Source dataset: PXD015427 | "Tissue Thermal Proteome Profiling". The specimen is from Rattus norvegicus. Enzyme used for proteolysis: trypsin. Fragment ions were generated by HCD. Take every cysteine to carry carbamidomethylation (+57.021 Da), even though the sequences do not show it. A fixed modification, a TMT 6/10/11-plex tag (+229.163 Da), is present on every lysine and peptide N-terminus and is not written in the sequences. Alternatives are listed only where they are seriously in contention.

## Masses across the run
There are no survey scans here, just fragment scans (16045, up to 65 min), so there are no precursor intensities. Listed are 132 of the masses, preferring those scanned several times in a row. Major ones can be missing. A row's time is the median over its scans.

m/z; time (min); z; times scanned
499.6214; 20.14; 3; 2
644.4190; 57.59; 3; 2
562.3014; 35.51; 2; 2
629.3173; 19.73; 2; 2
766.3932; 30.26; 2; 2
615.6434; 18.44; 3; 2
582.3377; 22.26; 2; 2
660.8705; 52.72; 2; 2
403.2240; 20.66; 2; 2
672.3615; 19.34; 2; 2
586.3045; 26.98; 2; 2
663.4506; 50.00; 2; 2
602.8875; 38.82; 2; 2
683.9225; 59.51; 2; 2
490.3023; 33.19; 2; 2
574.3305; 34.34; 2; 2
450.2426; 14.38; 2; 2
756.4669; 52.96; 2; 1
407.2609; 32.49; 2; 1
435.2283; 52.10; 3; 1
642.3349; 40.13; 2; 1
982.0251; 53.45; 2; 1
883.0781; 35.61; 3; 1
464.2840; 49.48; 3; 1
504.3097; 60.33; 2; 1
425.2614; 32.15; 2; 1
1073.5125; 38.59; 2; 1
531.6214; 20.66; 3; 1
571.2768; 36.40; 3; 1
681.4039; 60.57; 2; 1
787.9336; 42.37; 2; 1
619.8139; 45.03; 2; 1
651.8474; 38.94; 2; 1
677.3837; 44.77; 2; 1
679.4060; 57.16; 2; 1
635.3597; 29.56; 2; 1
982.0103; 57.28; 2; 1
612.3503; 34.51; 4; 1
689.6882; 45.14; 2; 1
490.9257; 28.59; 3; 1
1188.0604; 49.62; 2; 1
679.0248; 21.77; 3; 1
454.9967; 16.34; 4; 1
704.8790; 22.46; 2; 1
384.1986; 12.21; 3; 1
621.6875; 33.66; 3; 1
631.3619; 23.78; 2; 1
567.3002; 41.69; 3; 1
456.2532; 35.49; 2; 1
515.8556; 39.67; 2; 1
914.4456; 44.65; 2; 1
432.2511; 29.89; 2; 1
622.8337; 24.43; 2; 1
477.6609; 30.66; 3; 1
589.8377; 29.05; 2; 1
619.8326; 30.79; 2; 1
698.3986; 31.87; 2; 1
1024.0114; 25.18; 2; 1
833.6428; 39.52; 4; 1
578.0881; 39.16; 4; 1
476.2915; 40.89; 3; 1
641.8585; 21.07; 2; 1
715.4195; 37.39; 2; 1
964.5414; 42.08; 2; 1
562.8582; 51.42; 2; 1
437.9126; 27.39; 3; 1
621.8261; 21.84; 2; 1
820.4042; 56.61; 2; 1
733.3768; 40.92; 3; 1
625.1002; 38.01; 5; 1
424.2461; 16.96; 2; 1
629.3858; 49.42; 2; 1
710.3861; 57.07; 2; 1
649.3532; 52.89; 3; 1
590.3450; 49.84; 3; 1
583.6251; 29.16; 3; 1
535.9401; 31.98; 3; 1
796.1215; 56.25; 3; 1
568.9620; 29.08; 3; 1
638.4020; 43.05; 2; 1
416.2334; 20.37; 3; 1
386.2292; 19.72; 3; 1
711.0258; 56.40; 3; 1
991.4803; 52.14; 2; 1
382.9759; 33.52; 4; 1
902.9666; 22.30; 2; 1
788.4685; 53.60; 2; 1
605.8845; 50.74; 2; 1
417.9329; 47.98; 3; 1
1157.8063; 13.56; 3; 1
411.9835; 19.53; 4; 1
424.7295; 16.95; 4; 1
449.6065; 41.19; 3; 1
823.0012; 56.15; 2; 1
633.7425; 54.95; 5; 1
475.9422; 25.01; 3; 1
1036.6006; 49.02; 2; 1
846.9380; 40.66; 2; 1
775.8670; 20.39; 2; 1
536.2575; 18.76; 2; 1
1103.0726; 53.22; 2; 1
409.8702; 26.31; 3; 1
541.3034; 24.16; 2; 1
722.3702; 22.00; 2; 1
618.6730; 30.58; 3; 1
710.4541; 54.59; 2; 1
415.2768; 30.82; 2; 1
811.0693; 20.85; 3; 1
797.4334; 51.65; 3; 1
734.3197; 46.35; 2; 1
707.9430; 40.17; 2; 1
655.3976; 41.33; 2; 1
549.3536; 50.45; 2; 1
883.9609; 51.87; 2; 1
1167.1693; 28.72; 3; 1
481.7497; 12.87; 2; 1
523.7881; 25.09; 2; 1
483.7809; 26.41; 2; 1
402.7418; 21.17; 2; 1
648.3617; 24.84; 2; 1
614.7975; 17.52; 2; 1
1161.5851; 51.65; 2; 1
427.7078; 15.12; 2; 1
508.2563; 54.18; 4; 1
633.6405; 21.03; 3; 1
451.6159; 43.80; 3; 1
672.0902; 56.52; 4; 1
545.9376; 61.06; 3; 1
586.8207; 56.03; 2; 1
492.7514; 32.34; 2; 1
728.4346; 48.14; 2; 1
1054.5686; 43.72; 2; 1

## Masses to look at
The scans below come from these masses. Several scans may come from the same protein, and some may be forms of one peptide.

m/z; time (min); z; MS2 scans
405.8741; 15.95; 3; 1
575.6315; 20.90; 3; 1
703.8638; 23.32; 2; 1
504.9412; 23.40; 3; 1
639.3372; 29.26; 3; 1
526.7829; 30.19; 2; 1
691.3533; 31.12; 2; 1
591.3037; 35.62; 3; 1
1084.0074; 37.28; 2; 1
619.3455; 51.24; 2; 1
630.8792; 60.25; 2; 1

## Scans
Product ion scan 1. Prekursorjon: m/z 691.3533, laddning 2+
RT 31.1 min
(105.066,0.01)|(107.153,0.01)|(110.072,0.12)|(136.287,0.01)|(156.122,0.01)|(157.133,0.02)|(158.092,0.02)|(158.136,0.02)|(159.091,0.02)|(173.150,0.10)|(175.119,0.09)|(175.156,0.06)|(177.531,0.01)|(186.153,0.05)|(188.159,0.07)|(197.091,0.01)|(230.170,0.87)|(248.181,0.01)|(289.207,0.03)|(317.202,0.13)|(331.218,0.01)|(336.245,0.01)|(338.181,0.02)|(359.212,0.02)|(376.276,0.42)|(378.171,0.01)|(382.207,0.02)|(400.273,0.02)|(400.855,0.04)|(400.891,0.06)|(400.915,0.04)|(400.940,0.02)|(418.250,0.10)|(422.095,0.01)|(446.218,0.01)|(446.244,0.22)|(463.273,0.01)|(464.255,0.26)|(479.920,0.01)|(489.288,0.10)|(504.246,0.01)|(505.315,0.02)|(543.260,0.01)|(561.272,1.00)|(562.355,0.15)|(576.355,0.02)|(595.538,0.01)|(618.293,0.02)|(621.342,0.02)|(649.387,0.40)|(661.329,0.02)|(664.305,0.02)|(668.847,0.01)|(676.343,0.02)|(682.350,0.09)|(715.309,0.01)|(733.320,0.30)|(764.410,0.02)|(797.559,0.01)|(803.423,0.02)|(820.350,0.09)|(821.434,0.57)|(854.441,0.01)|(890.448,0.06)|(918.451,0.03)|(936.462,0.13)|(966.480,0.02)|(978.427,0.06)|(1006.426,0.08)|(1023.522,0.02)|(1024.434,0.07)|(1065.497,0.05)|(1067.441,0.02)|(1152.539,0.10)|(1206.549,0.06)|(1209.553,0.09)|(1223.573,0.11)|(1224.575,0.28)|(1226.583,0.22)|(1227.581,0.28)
Match: SEN(deam)GDSWK (prob. 99%)
Explained peaks:
159.091  W immonium
230.170  intact tag
289.207  a1
317.202  b1
376.276  y1
418.250  a2
446.244  b2
543.260  b3-H2O
561.272  b3
562.355  y2
618.293  b4
649.387  y3
682.350  precursor-H2O(2+)
715.309  b5-H2O
733.320  b5
764.410  y4
803.423  y5-H2O
820.350  b6
821.434  y5
918.451  y6-H2O
936.462  y6
1006.426  b7
1065.497  y7

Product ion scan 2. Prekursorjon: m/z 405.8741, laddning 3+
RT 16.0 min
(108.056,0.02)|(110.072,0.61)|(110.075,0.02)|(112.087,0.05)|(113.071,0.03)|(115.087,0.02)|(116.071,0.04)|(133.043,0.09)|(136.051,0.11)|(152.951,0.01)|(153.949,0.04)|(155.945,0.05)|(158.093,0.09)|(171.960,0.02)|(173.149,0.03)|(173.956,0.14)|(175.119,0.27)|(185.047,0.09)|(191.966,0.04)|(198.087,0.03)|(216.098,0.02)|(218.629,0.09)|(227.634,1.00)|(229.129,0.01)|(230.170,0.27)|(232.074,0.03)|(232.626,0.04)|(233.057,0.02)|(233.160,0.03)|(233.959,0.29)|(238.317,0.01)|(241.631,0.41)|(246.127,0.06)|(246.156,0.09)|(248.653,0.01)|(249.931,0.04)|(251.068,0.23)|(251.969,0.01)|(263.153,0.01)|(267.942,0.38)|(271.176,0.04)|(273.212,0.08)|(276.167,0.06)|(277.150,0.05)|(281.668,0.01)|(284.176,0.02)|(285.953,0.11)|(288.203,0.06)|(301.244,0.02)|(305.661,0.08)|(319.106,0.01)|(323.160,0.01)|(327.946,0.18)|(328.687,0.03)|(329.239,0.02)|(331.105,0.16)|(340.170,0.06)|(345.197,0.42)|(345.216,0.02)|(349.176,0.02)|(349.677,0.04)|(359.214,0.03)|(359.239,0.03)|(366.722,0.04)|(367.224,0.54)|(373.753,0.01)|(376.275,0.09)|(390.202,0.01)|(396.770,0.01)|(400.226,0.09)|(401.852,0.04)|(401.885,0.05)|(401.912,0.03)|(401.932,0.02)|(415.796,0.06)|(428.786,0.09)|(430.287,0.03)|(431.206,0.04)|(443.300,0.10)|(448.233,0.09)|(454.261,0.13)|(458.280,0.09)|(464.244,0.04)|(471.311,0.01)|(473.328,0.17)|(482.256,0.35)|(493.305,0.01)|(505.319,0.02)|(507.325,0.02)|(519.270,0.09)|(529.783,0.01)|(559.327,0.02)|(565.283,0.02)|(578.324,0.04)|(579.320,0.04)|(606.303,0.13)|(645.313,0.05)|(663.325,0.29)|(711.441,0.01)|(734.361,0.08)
Match: DHAGSACLR (prob. 99%)
Explained peaks:
110.072  H immonium
112.087  R-NH3 immonium
133.043  C(cam) immonium
158.093  y1-NH3
175.119  y1
198.087  int. AGS-H2O
216.098  int. AGS
230.170  intact tag
232.626  b2-H2O(2+)
241.631  b2(2+)
271.176  y2-NH3
277.150  b3(2+)
288.203  y2
305.661  b4(2+)
319.106  int. SAC
323.160  y6-H2O(2+)
340.170  b5-H2O(2+)
345.197  b1
349.176  b5(2+)
431.206  y3-NH3
448.233  y3
454.261  a2
464.244  b2-H2O
482.256  b2
519.270  y4
606.303  y5
645.313  y6-H2O
663.325  y6
734.361  y7

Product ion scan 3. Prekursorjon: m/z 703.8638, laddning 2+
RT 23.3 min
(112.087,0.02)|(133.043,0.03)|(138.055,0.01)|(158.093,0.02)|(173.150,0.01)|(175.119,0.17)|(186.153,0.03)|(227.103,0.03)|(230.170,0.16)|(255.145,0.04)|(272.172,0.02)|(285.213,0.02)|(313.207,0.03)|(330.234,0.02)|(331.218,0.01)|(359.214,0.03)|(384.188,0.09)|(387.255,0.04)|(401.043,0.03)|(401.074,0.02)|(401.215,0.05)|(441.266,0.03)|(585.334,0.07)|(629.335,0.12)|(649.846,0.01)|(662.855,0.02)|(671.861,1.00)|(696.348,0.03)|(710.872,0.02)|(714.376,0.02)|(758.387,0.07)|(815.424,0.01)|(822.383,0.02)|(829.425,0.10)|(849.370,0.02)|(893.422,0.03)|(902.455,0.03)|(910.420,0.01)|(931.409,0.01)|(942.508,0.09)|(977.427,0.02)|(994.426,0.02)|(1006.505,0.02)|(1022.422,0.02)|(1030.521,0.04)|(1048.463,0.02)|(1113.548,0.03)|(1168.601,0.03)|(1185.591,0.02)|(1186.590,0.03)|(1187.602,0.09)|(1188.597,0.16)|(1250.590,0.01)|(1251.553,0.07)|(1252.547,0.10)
Match: M(ox)QSTEALPER (prob. 99%)
Explained peaks:
112.087  R-NH3 immonium
158.093  y1-NH3
175.119  y1
230.170  intact tag
384.188  y3-NH3
401.215  y3
441.266  b2-CH4SO
585.334  y5
671.861  precursor-CH4SO(2+)
714.376  y6
758.387  b5-CH4SO
815.424  y7
822.383  b5
829.425  b6-CH4SO
893.422  b6
902.455  y8
942.508  b7-CH4SO
1006.505  b7
1030.521  y9
1168.601  b9-CH4SO

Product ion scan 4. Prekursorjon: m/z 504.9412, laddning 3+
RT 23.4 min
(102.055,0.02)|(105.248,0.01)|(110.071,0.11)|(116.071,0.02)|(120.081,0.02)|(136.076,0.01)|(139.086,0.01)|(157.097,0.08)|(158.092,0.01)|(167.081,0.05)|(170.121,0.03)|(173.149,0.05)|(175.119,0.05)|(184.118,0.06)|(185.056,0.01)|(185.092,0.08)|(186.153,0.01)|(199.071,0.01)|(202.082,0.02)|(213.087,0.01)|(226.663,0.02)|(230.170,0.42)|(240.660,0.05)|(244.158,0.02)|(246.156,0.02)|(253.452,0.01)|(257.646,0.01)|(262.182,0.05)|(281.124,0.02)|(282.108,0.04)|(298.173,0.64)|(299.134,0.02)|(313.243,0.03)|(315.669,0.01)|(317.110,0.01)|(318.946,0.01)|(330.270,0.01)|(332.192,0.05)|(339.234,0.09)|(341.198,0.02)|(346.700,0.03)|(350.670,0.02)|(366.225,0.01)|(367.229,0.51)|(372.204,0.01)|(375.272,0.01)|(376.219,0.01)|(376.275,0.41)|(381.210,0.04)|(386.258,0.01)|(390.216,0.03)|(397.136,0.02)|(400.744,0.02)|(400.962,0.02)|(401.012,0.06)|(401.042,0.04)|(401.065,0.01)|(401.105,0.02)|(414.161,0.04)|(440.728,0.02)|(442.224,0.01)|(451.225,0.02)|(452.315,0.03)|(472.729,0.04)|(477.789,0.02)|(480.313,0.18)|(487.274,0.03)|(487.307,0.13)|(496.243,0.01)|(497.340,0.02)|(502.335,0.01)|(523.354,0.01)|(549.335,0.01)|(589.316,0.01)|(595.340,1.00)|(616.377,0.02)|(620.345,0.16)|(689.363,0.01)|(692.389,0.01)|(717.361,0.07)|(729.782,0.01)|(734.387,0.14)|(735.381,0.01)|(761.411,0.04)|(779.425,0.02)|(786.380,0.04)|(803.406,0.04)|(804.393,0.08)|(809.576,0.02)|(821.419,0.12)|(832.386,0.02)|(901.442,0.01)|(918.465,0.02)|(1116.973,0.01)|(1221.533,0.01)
Match: HLDPSNDEK (prob. 99%)
Explained peaks:
102.055  E immonium
110.071  H immonium
157.097  int. PS-CO
167.081  int. PS-H2O
184.118  b1(2+)
185.092  int. PS
202.082  int. SN
213.087  int. DP
230.170  intact tag
240.660  b2(2+)
244.158  y2-H2O(2+)
281.124  int. PSN-H2O
298.173  b3(2+)
299.134  int. PSN
317.110  int. SND
339.234  a1
346.700  b4(2+)
367.229  b1
376.275  y1
381.210  b5-H2O(2+)
390.216  b5(2+)
414.161  int. DPSN
451.225  y6-NH3(2+)
452.315  a2
480.313  b2
487.307  y2-H2O
595.340  b3
620.345  y3
692.389  b4
717.361  y4-NH3
734.387  y4
761.411  b5-H2O
779.425  b5
803.406  y5-H2O
804.393  y5-NH3
821.419  y5
901.442  y6-NH3
918.465  y6

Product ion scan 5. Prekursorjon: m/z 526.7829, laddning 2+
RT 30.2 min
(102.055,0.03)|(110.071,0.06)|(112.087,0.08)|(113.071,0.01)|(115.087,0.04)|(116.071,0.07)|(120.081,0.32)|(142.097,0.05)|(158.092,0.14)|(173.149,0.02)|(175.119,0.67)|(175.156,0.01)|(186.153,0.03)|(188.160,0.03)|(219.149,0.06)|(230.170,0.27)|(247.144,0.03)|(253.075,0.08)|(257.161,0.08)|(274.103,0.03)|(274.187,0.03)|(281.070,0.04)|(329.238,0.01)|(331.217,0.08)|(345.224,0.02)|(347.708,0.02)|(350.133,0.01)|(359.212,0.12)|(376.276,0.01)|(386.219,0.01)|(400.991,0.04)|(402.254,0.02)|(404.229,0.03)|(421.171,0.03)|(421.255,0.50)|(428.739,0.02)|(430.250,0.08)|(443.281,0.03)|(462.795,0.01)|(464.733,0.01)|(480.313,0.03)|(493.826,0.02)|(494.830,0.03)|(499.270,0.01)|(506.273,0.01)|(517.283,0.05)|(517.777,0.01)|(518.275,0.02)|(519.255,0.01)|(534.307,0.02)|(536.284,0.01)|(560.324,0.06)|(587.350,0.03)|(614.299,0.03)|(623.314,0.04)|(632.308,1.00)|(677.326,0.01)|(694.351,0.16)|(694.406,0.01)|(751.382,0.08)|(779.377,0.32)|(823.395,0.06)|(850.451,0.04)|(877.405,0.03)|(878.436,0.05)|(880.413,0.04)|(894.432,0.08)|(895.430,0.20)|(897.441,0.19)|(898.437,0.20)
Match: EASDFVR (prob. 99%)
Explained peaks:
102.055  E immonium
112.087  R-NH3 immonium
120.081  F immonium
158.092  y1-NH3
175.119  y1
219.149  int. FV-CO
230.170  intact tag
247.144  int. FV
257.161  y2-NH3
274.103  int. ASD
274.187  y2
331.217  a1
350.133  int. SDF
359.212  b1
402.254  a2
404.229  y3-NH3
421.171  int. ASDF
421.255  y3
430.250  b2
499.270  b3-H2O
517.283  b3
517.777  precursor-H2O(2+)
518.275  y4-H2O
519.255  y4-NH3
536.284  y4
614.299  b4-H2O
623.314  y5
632.308  b4
677.326  y6-NH3
694.351  y6
751.382  a5
779.377  b5

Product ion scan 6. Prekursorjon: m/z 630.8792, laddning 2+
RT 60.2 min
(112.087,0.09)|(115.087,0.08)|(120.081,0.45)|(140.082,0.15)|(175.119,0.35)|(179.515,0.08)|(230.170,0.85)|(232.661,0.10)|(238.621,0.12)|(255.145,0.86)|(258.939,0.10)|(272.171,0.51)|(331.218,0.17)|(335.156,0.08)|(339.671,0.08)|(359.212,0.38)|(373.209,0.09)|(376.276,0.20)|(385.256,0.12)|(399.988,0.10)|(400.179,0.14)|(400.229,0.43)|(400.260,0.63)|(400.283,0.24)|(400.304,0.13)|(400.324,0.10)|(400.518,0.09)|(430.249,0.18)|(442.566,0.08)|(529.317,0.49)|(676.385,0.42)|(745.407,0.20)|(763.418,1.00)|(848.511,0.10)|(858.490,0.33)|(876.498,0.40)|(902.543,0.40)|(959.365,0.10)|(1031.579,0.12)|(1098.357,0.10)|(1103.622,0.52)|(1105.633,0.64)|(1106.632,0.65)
Match: EAVFSLLPR (prob. 99%)
Explained peaks:
112.087  R-NH3 immonium
120.081  F immonium
175.119  y1
230.170  intact tag
255.145  y2-NH3
272.171  y2
331.218  a1
359.212  b1
385.256  y3
430.249  b2
529.317  b3
676.385  b4
745.407  b5-H2O
763.418  b5
848.511  a6
858.490  b6-H2O
876.498  b6
902.543  y8

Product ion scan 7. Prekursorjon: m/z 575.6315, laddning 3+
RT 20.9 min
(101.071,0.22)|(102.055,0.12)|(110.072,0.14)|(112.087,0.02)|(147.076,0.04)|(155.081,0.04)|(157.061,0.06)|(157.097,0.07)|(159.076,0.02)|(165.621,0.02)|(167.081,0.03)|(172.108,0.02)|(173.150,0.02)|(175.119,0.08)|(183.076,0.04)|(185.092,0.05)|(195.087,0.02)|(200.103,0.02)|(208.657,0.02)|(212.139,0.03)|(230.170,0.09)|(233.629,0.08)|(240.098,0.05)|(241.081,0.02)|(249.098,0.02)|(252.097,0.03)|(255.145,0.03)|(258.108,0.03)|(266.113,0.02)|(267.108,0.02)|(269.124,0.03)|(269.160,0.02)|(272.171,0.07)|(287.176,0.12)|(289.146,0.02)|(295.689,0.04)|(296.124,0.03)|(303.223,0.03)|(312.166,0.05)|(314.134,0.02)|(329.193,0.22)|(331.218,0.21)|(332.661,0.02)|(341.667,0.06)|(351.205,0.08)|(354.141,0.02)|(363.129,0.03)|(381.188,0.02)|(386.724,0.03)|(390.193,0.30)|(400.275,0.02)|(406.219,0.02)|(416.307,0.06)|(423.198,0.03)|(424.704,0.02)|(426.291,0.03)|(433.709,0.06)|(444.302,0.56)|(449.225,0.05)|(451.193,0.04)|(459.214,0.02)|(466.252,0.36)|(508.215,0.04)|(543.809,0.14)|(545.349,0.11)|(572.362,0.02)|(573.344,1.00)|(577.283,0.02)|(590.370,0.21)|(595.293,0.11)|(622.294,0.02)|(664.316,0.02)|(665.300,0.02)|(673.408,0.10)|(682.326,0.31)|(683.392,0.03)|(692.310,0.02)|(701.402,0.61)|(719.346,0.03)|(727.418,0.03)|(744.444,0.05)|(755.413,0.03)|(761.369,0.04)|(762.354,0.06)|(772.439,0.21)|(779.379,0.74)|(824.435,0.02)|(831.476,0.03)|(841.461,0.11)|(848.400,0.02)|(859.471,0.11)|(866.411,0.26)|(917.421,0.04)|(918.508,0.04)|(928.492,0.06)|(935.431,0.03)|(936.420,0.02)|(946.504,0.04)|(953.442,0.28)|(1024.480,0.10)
Match: TLEQASSPSEHGPR (prob. 99%)
Explained peaks:
101.071  Q immonium
102.055  E immonium
110.072  H immonium
112.087  R-NH3 immonium
155.081  int. GP
157.097  int. SP-CO
159.076  int. AS
167.081  int. SP-H2O
172.108  int. QA-CO
175.119  y1
185.092  int. SP
195.087  int. HG
200.103  int. QA
230.170  intact tag
233.629  y4(2+)
240.098  int. EQ-H2O
249.098  int. EH-H2O
255.145  y2-NH3
258.108  int. EQ
267.108  int. EH
272.171  y2
289.146  y5-H2O(2+)
296.124  int. PSE-H2O
303.223  a1
312.166  y3-NH3
314.134  int. PSE
329.193  y3
331.218  b1
332.661  y6-H2O(2+)
341.667  y6(2+)
354.141  int. SEH
381.188  y7-H2O(2+)
390.193  y7(2+)
416.307  a2
424.704  y8-H2O(2+)
426.291  b2-H2O
433.709  y8(2+)
444.302  b2
449.225  y4-NH3
451.193  int. PSEH
466.252  y4
508.215  int. PSEHG
545.349  a3
573.344  b3
577.283  y5-H2O
595.293  y5
664.316  y6-H2O
665.300  y6-NH3
673.408  a4
682.326  y6
683.392  b4-H2O
701.402  b4
744.444  a5
755.413  b5-NH3
761.369  y7-H2O
762.354  y7-NH3
772.439  b5
779.379  y7
831.476  a6
841.461  b6-H2O
848.400  y8-H2O
859.471  b6
866.411  y8
918.508  a7
928.492  b7-H2O
935.431  y9-H2O
936.420  y9-NH3
946.504  b7
953.442  y9
1024.480  y10

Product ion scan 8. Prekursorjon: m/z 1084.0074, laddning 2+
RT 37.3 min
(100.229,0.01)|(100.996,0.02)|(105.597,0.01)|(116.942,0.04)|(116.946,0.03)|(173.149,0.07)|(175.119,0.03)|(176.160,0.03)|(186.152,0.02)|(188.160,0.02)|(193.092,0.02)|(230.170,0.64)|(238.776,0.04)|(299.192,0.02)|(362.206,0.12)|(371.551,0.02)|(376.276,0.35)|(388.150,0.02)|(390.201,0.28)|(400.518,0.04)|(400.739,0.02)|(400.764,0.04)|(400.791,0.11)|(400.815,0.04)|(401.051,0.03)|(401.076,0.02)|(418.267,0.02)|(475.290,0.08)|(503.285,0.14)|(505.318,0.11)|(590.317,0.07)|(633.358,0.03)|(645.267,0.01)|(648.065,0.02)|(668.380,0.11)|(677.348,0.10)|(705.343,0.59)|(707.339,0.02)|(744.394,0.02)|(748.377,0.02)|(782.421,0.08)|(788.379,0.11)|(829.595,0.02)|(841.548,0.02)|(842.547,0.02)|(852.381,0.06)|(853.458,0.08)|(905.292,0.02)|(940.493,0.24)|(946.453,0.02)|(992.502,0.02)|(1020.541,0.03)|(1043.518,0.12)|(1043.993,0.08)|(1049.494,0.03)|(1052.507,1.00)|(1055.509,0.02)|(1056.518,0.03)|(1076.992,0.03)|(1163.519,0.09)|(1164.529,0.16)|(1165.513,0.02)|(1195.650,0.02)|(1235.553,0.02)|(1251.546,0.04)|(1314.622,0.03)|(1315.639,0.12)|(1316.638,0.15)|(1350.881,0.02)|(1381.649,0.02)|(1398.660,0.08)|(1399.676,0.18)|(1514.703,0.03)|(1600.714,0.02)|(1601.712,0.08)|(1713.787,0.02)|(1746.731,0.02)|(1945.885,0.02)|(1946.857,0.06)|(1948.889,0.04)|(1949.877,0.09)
Match: CLSDM(ox)PYDSANYEK (prob. 99%)
Explained peaks:
230.170  intact tag
362.206  a1
376.276  y1
390.201  b1
475.290  a2
503.285  b2
505.318  y2
590.317  b3
668.380  y3
677.348  a4
705.343  b4
782.421  y4
788.379  b5-CH4SO
852.381  b5
853.458  y5
940.493  y6
1163.519  b8-CH4SO
1315.639  y9
1316.638  y9+i

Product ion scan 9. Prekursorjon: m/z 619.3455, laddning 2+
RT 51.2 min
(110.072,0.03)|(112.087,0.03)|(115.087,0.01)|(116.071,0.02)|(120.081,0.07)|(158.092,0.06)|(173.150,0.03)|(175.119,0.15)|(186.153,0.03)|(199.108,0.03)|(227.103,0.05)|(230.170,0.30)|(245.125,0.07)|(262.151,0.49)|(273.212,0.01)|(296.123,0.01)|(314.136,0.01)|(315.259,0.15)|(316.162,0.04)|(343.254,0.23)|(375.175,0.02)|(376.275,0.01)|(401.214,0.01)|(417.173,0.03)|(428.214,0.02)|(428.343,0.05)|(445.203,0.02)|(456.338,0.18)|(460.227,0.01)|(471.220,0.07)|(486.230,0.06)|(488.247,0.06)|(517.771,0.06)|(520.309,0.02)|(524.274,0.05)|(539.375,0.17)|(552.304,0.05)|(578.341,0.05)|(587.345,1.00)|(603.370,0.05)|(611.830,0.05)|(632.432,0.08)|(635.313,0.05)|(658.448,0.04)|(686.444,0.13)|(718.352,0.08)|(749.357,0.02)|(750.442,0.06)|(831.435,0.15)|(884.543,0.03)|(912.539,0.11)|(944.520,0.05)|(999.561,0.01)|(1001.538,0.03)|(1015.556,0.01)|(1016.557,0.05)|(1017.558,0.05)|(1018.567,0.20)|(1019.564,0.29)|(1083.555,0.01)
Match: LLM(ox)FPESR (prob. 99%)
Explained peaks:
112.087  R-NH3 immonium
120.081  F immonium
158.092  y1-NH3
175.119  y1
230.170  intact tag
245.125  y2-NH3
262.151  y2
296.123  int. PES-H2O
314.136  int. PES
315.259  a1
343.254  b1
428.343  a2
456.338  b2
471.220  y4-NH3
488.247  y4
539.375  b3-CH4SO
587.345  precursor-CH4SO(2+)
603.370  b3
635.313  y5
686.444  b4-CH4SO
718.352  y6-CH4SO
750.442  b4
831.435  y7-CH4SO
912.539  b6-CH4SO

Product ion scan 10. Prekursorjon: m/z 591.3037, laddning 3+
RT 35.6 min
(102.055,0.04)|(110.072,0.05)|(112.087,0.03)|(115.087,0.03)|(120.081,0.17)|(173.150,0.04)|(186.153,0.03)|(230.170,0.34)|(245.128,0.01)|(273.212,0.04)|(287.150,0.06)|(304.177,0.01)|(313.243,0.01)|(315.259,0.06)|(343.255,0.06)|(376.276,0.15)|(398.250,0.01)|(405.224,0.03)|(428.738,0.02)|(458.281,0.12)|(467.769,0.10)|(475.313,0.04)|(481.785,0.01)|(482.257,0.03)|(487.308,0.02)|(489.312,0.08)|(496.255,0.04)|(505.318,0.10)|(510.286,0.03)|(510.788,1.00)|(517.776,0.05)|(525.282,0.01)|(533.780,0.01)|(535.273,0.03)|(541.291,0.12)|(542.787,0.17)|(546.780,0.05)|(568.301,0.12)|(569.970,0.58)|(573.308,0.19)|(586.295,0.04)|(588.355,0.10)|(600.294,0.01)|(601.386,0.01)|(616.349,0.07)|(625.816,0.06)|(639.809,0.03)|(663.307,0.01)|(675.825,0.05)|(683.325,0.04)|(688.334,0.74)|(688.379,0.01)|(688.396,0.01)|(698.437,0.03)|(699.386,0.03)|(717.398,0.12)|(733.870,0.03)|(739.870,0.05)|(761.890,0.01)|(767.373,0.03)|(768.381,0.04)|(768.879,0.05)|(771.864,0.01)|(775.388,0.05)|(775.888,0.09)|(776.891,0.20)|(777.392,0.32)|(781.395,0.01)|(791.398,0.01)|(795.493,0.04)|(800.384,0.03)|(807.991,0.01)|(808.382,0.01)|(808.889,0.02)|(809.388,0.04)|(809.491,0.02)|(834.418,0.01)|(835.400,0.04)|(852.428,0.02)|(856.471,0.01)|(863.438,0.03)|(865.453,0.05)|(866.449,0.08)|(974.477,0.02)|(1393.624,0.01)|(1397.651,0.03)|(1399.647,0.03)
Match: LDDDFREM(ox)EK (prob. 99%)
Explained peaks:
102.055  E immonium
112.087  R-NH3 immonium
120.081  F immonium
230.170  intact tag
315.259  a1
343.255  b1
376.276  y1
458.281  b2
487.308  y2-H2O
496.255  b6(2+)
505.318  y2
510.788  y6-CH4SO(2+)
533.780  y6-H2O(2+)
542.787  y6(2+)
568.301  y7-CH4SO(2+)
569.970  precursor-CH4SO(3+)
573.308  b3
588.355  y3-CH4SO
600.294  y7(2+)
688.334  b4
717.398  y4-CH4SO
781.395  y4
835.400  b5
974.477  b6-NH3

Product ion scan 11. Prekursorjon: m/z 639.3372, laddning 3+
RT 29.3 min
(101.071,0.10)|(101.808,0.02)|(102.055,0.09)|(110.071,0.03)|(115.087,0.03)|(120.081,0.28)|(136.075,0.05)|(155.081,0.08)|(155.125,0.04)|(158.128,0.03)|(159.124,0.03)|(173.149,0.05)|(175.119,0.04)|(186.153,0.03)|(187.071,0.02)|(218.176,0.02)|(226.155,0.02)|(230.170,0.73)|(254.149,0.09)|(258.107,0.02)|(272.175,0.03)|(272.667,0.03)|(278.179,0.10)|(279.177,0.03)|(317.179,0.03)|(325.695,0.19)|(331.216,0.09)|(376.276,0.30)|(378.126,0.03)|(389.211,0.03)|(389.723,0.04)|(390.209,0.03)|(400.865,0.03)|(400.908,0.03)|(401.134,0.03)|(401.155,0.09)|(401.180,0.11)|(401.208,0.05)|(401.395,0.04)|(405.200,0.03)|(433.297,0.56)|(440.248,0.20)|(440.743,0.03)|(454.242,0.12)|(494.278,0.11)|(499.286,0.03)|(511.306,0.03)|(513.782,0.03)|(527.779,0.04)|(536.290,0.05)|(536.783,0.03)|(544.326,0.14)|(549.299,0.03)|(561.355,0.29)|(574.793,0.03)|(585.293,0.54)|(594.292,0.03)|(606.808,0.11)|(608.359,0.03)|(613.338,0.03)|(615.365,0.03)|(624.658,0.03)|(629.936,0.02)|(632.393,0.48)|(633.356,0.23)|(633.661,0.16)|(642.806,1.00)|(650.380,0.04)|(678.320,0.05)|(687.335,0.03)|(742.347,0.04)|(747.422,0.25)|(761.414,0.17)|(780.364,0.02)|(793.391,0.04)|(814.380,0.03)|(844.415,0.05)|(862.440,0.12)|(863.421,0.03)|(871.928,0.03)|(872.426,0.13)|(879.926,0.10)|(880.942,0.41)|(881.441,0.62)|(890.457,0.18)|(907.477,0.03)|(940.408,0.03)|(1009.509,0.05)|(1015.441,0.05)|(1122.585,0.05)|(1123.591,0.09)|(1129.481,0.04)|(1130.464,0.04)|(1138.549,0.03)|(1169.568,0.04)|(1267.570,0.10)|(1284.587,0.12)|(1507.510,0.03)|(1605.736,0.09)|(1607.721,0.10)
Match: TYRQEFDDAQGK (prob. 99%)
Explained peaks:
101.071  Q immonium
102.055  E immonium
120.081  F immonium
136.075  Y immonium
187.071  int. DA
230.170  intact tag
258.107  int. QE
272.667  y3-NH3(2+)
317.179  b3-NH3(2+)
325.695  b3(2+)
331.216  b1
376.276  y1
378.126  int. FDD
389.723  b4(2+)
433.297  y2
454.242  b5(2+)
494.278  b2
527.779  b6(2+)
544.326  y3-NH3
561.355  y3
585.293  b7(2+)
615.365  y4-NH3
632.393  y4
633.356  b3-NH3
633.661  precursor-NH3(3+)
642.806  b8(2+)
650.380  b3
678.320  b9(2+)
742.347  b10(2+)
747.422  y5
761.414  b4-NH3
793.391  y11(2+)
862.440  y6
890.457  b5-NH3
907.477  b5
1009.509  y7
1138.549  y8
1169.568  b7
1267.570  b8-NH3
1284.587  b8

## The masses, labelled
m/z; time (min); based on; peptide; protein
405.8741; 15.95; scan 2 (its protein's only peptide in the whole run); DHAGSACLR; Polr3a (rests on one peptide)
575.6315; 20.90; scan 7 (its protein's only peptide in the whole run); TLEQASSPSEHGPR; Trex1 (rests on one peptide)
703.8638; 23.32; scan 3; M(ox)QSTEALPER; Utrn
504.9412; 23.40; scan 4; HLDPSNDEK; Utrn
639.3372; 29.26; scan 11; TYRQEFDDAQGK; Utrn
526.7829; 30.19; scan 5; EASDFVR; Slc25a36
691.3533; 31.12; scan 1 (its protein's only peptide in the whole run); SEN(deam)GDSWK; Ank2 (rests on one peptide)
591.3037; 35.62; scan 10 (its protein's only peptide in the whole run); LDDDFREM(ox)EK; Sh3gl1 (rests on one peptide)
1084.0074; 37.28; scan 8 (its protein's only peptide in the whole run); CLSDM(ox)PYDSANYEK; Ikzf1 (rests on one peptide)
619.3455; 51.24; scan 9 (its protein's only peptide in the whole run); LLM(ox)FPESR; Exoc8 (rests on one peptide)
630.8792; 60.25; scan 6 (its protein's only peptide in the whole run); EAVFSLLPR; Eogt (rests on one peptide)

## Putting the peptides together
- Scans 3, 4 and 11: 3 peptides of Utrophin (Utrn, G3V7L1). These scans cover residues 985-996, 1256-1265 and 1785-1793 of its 3419 residues.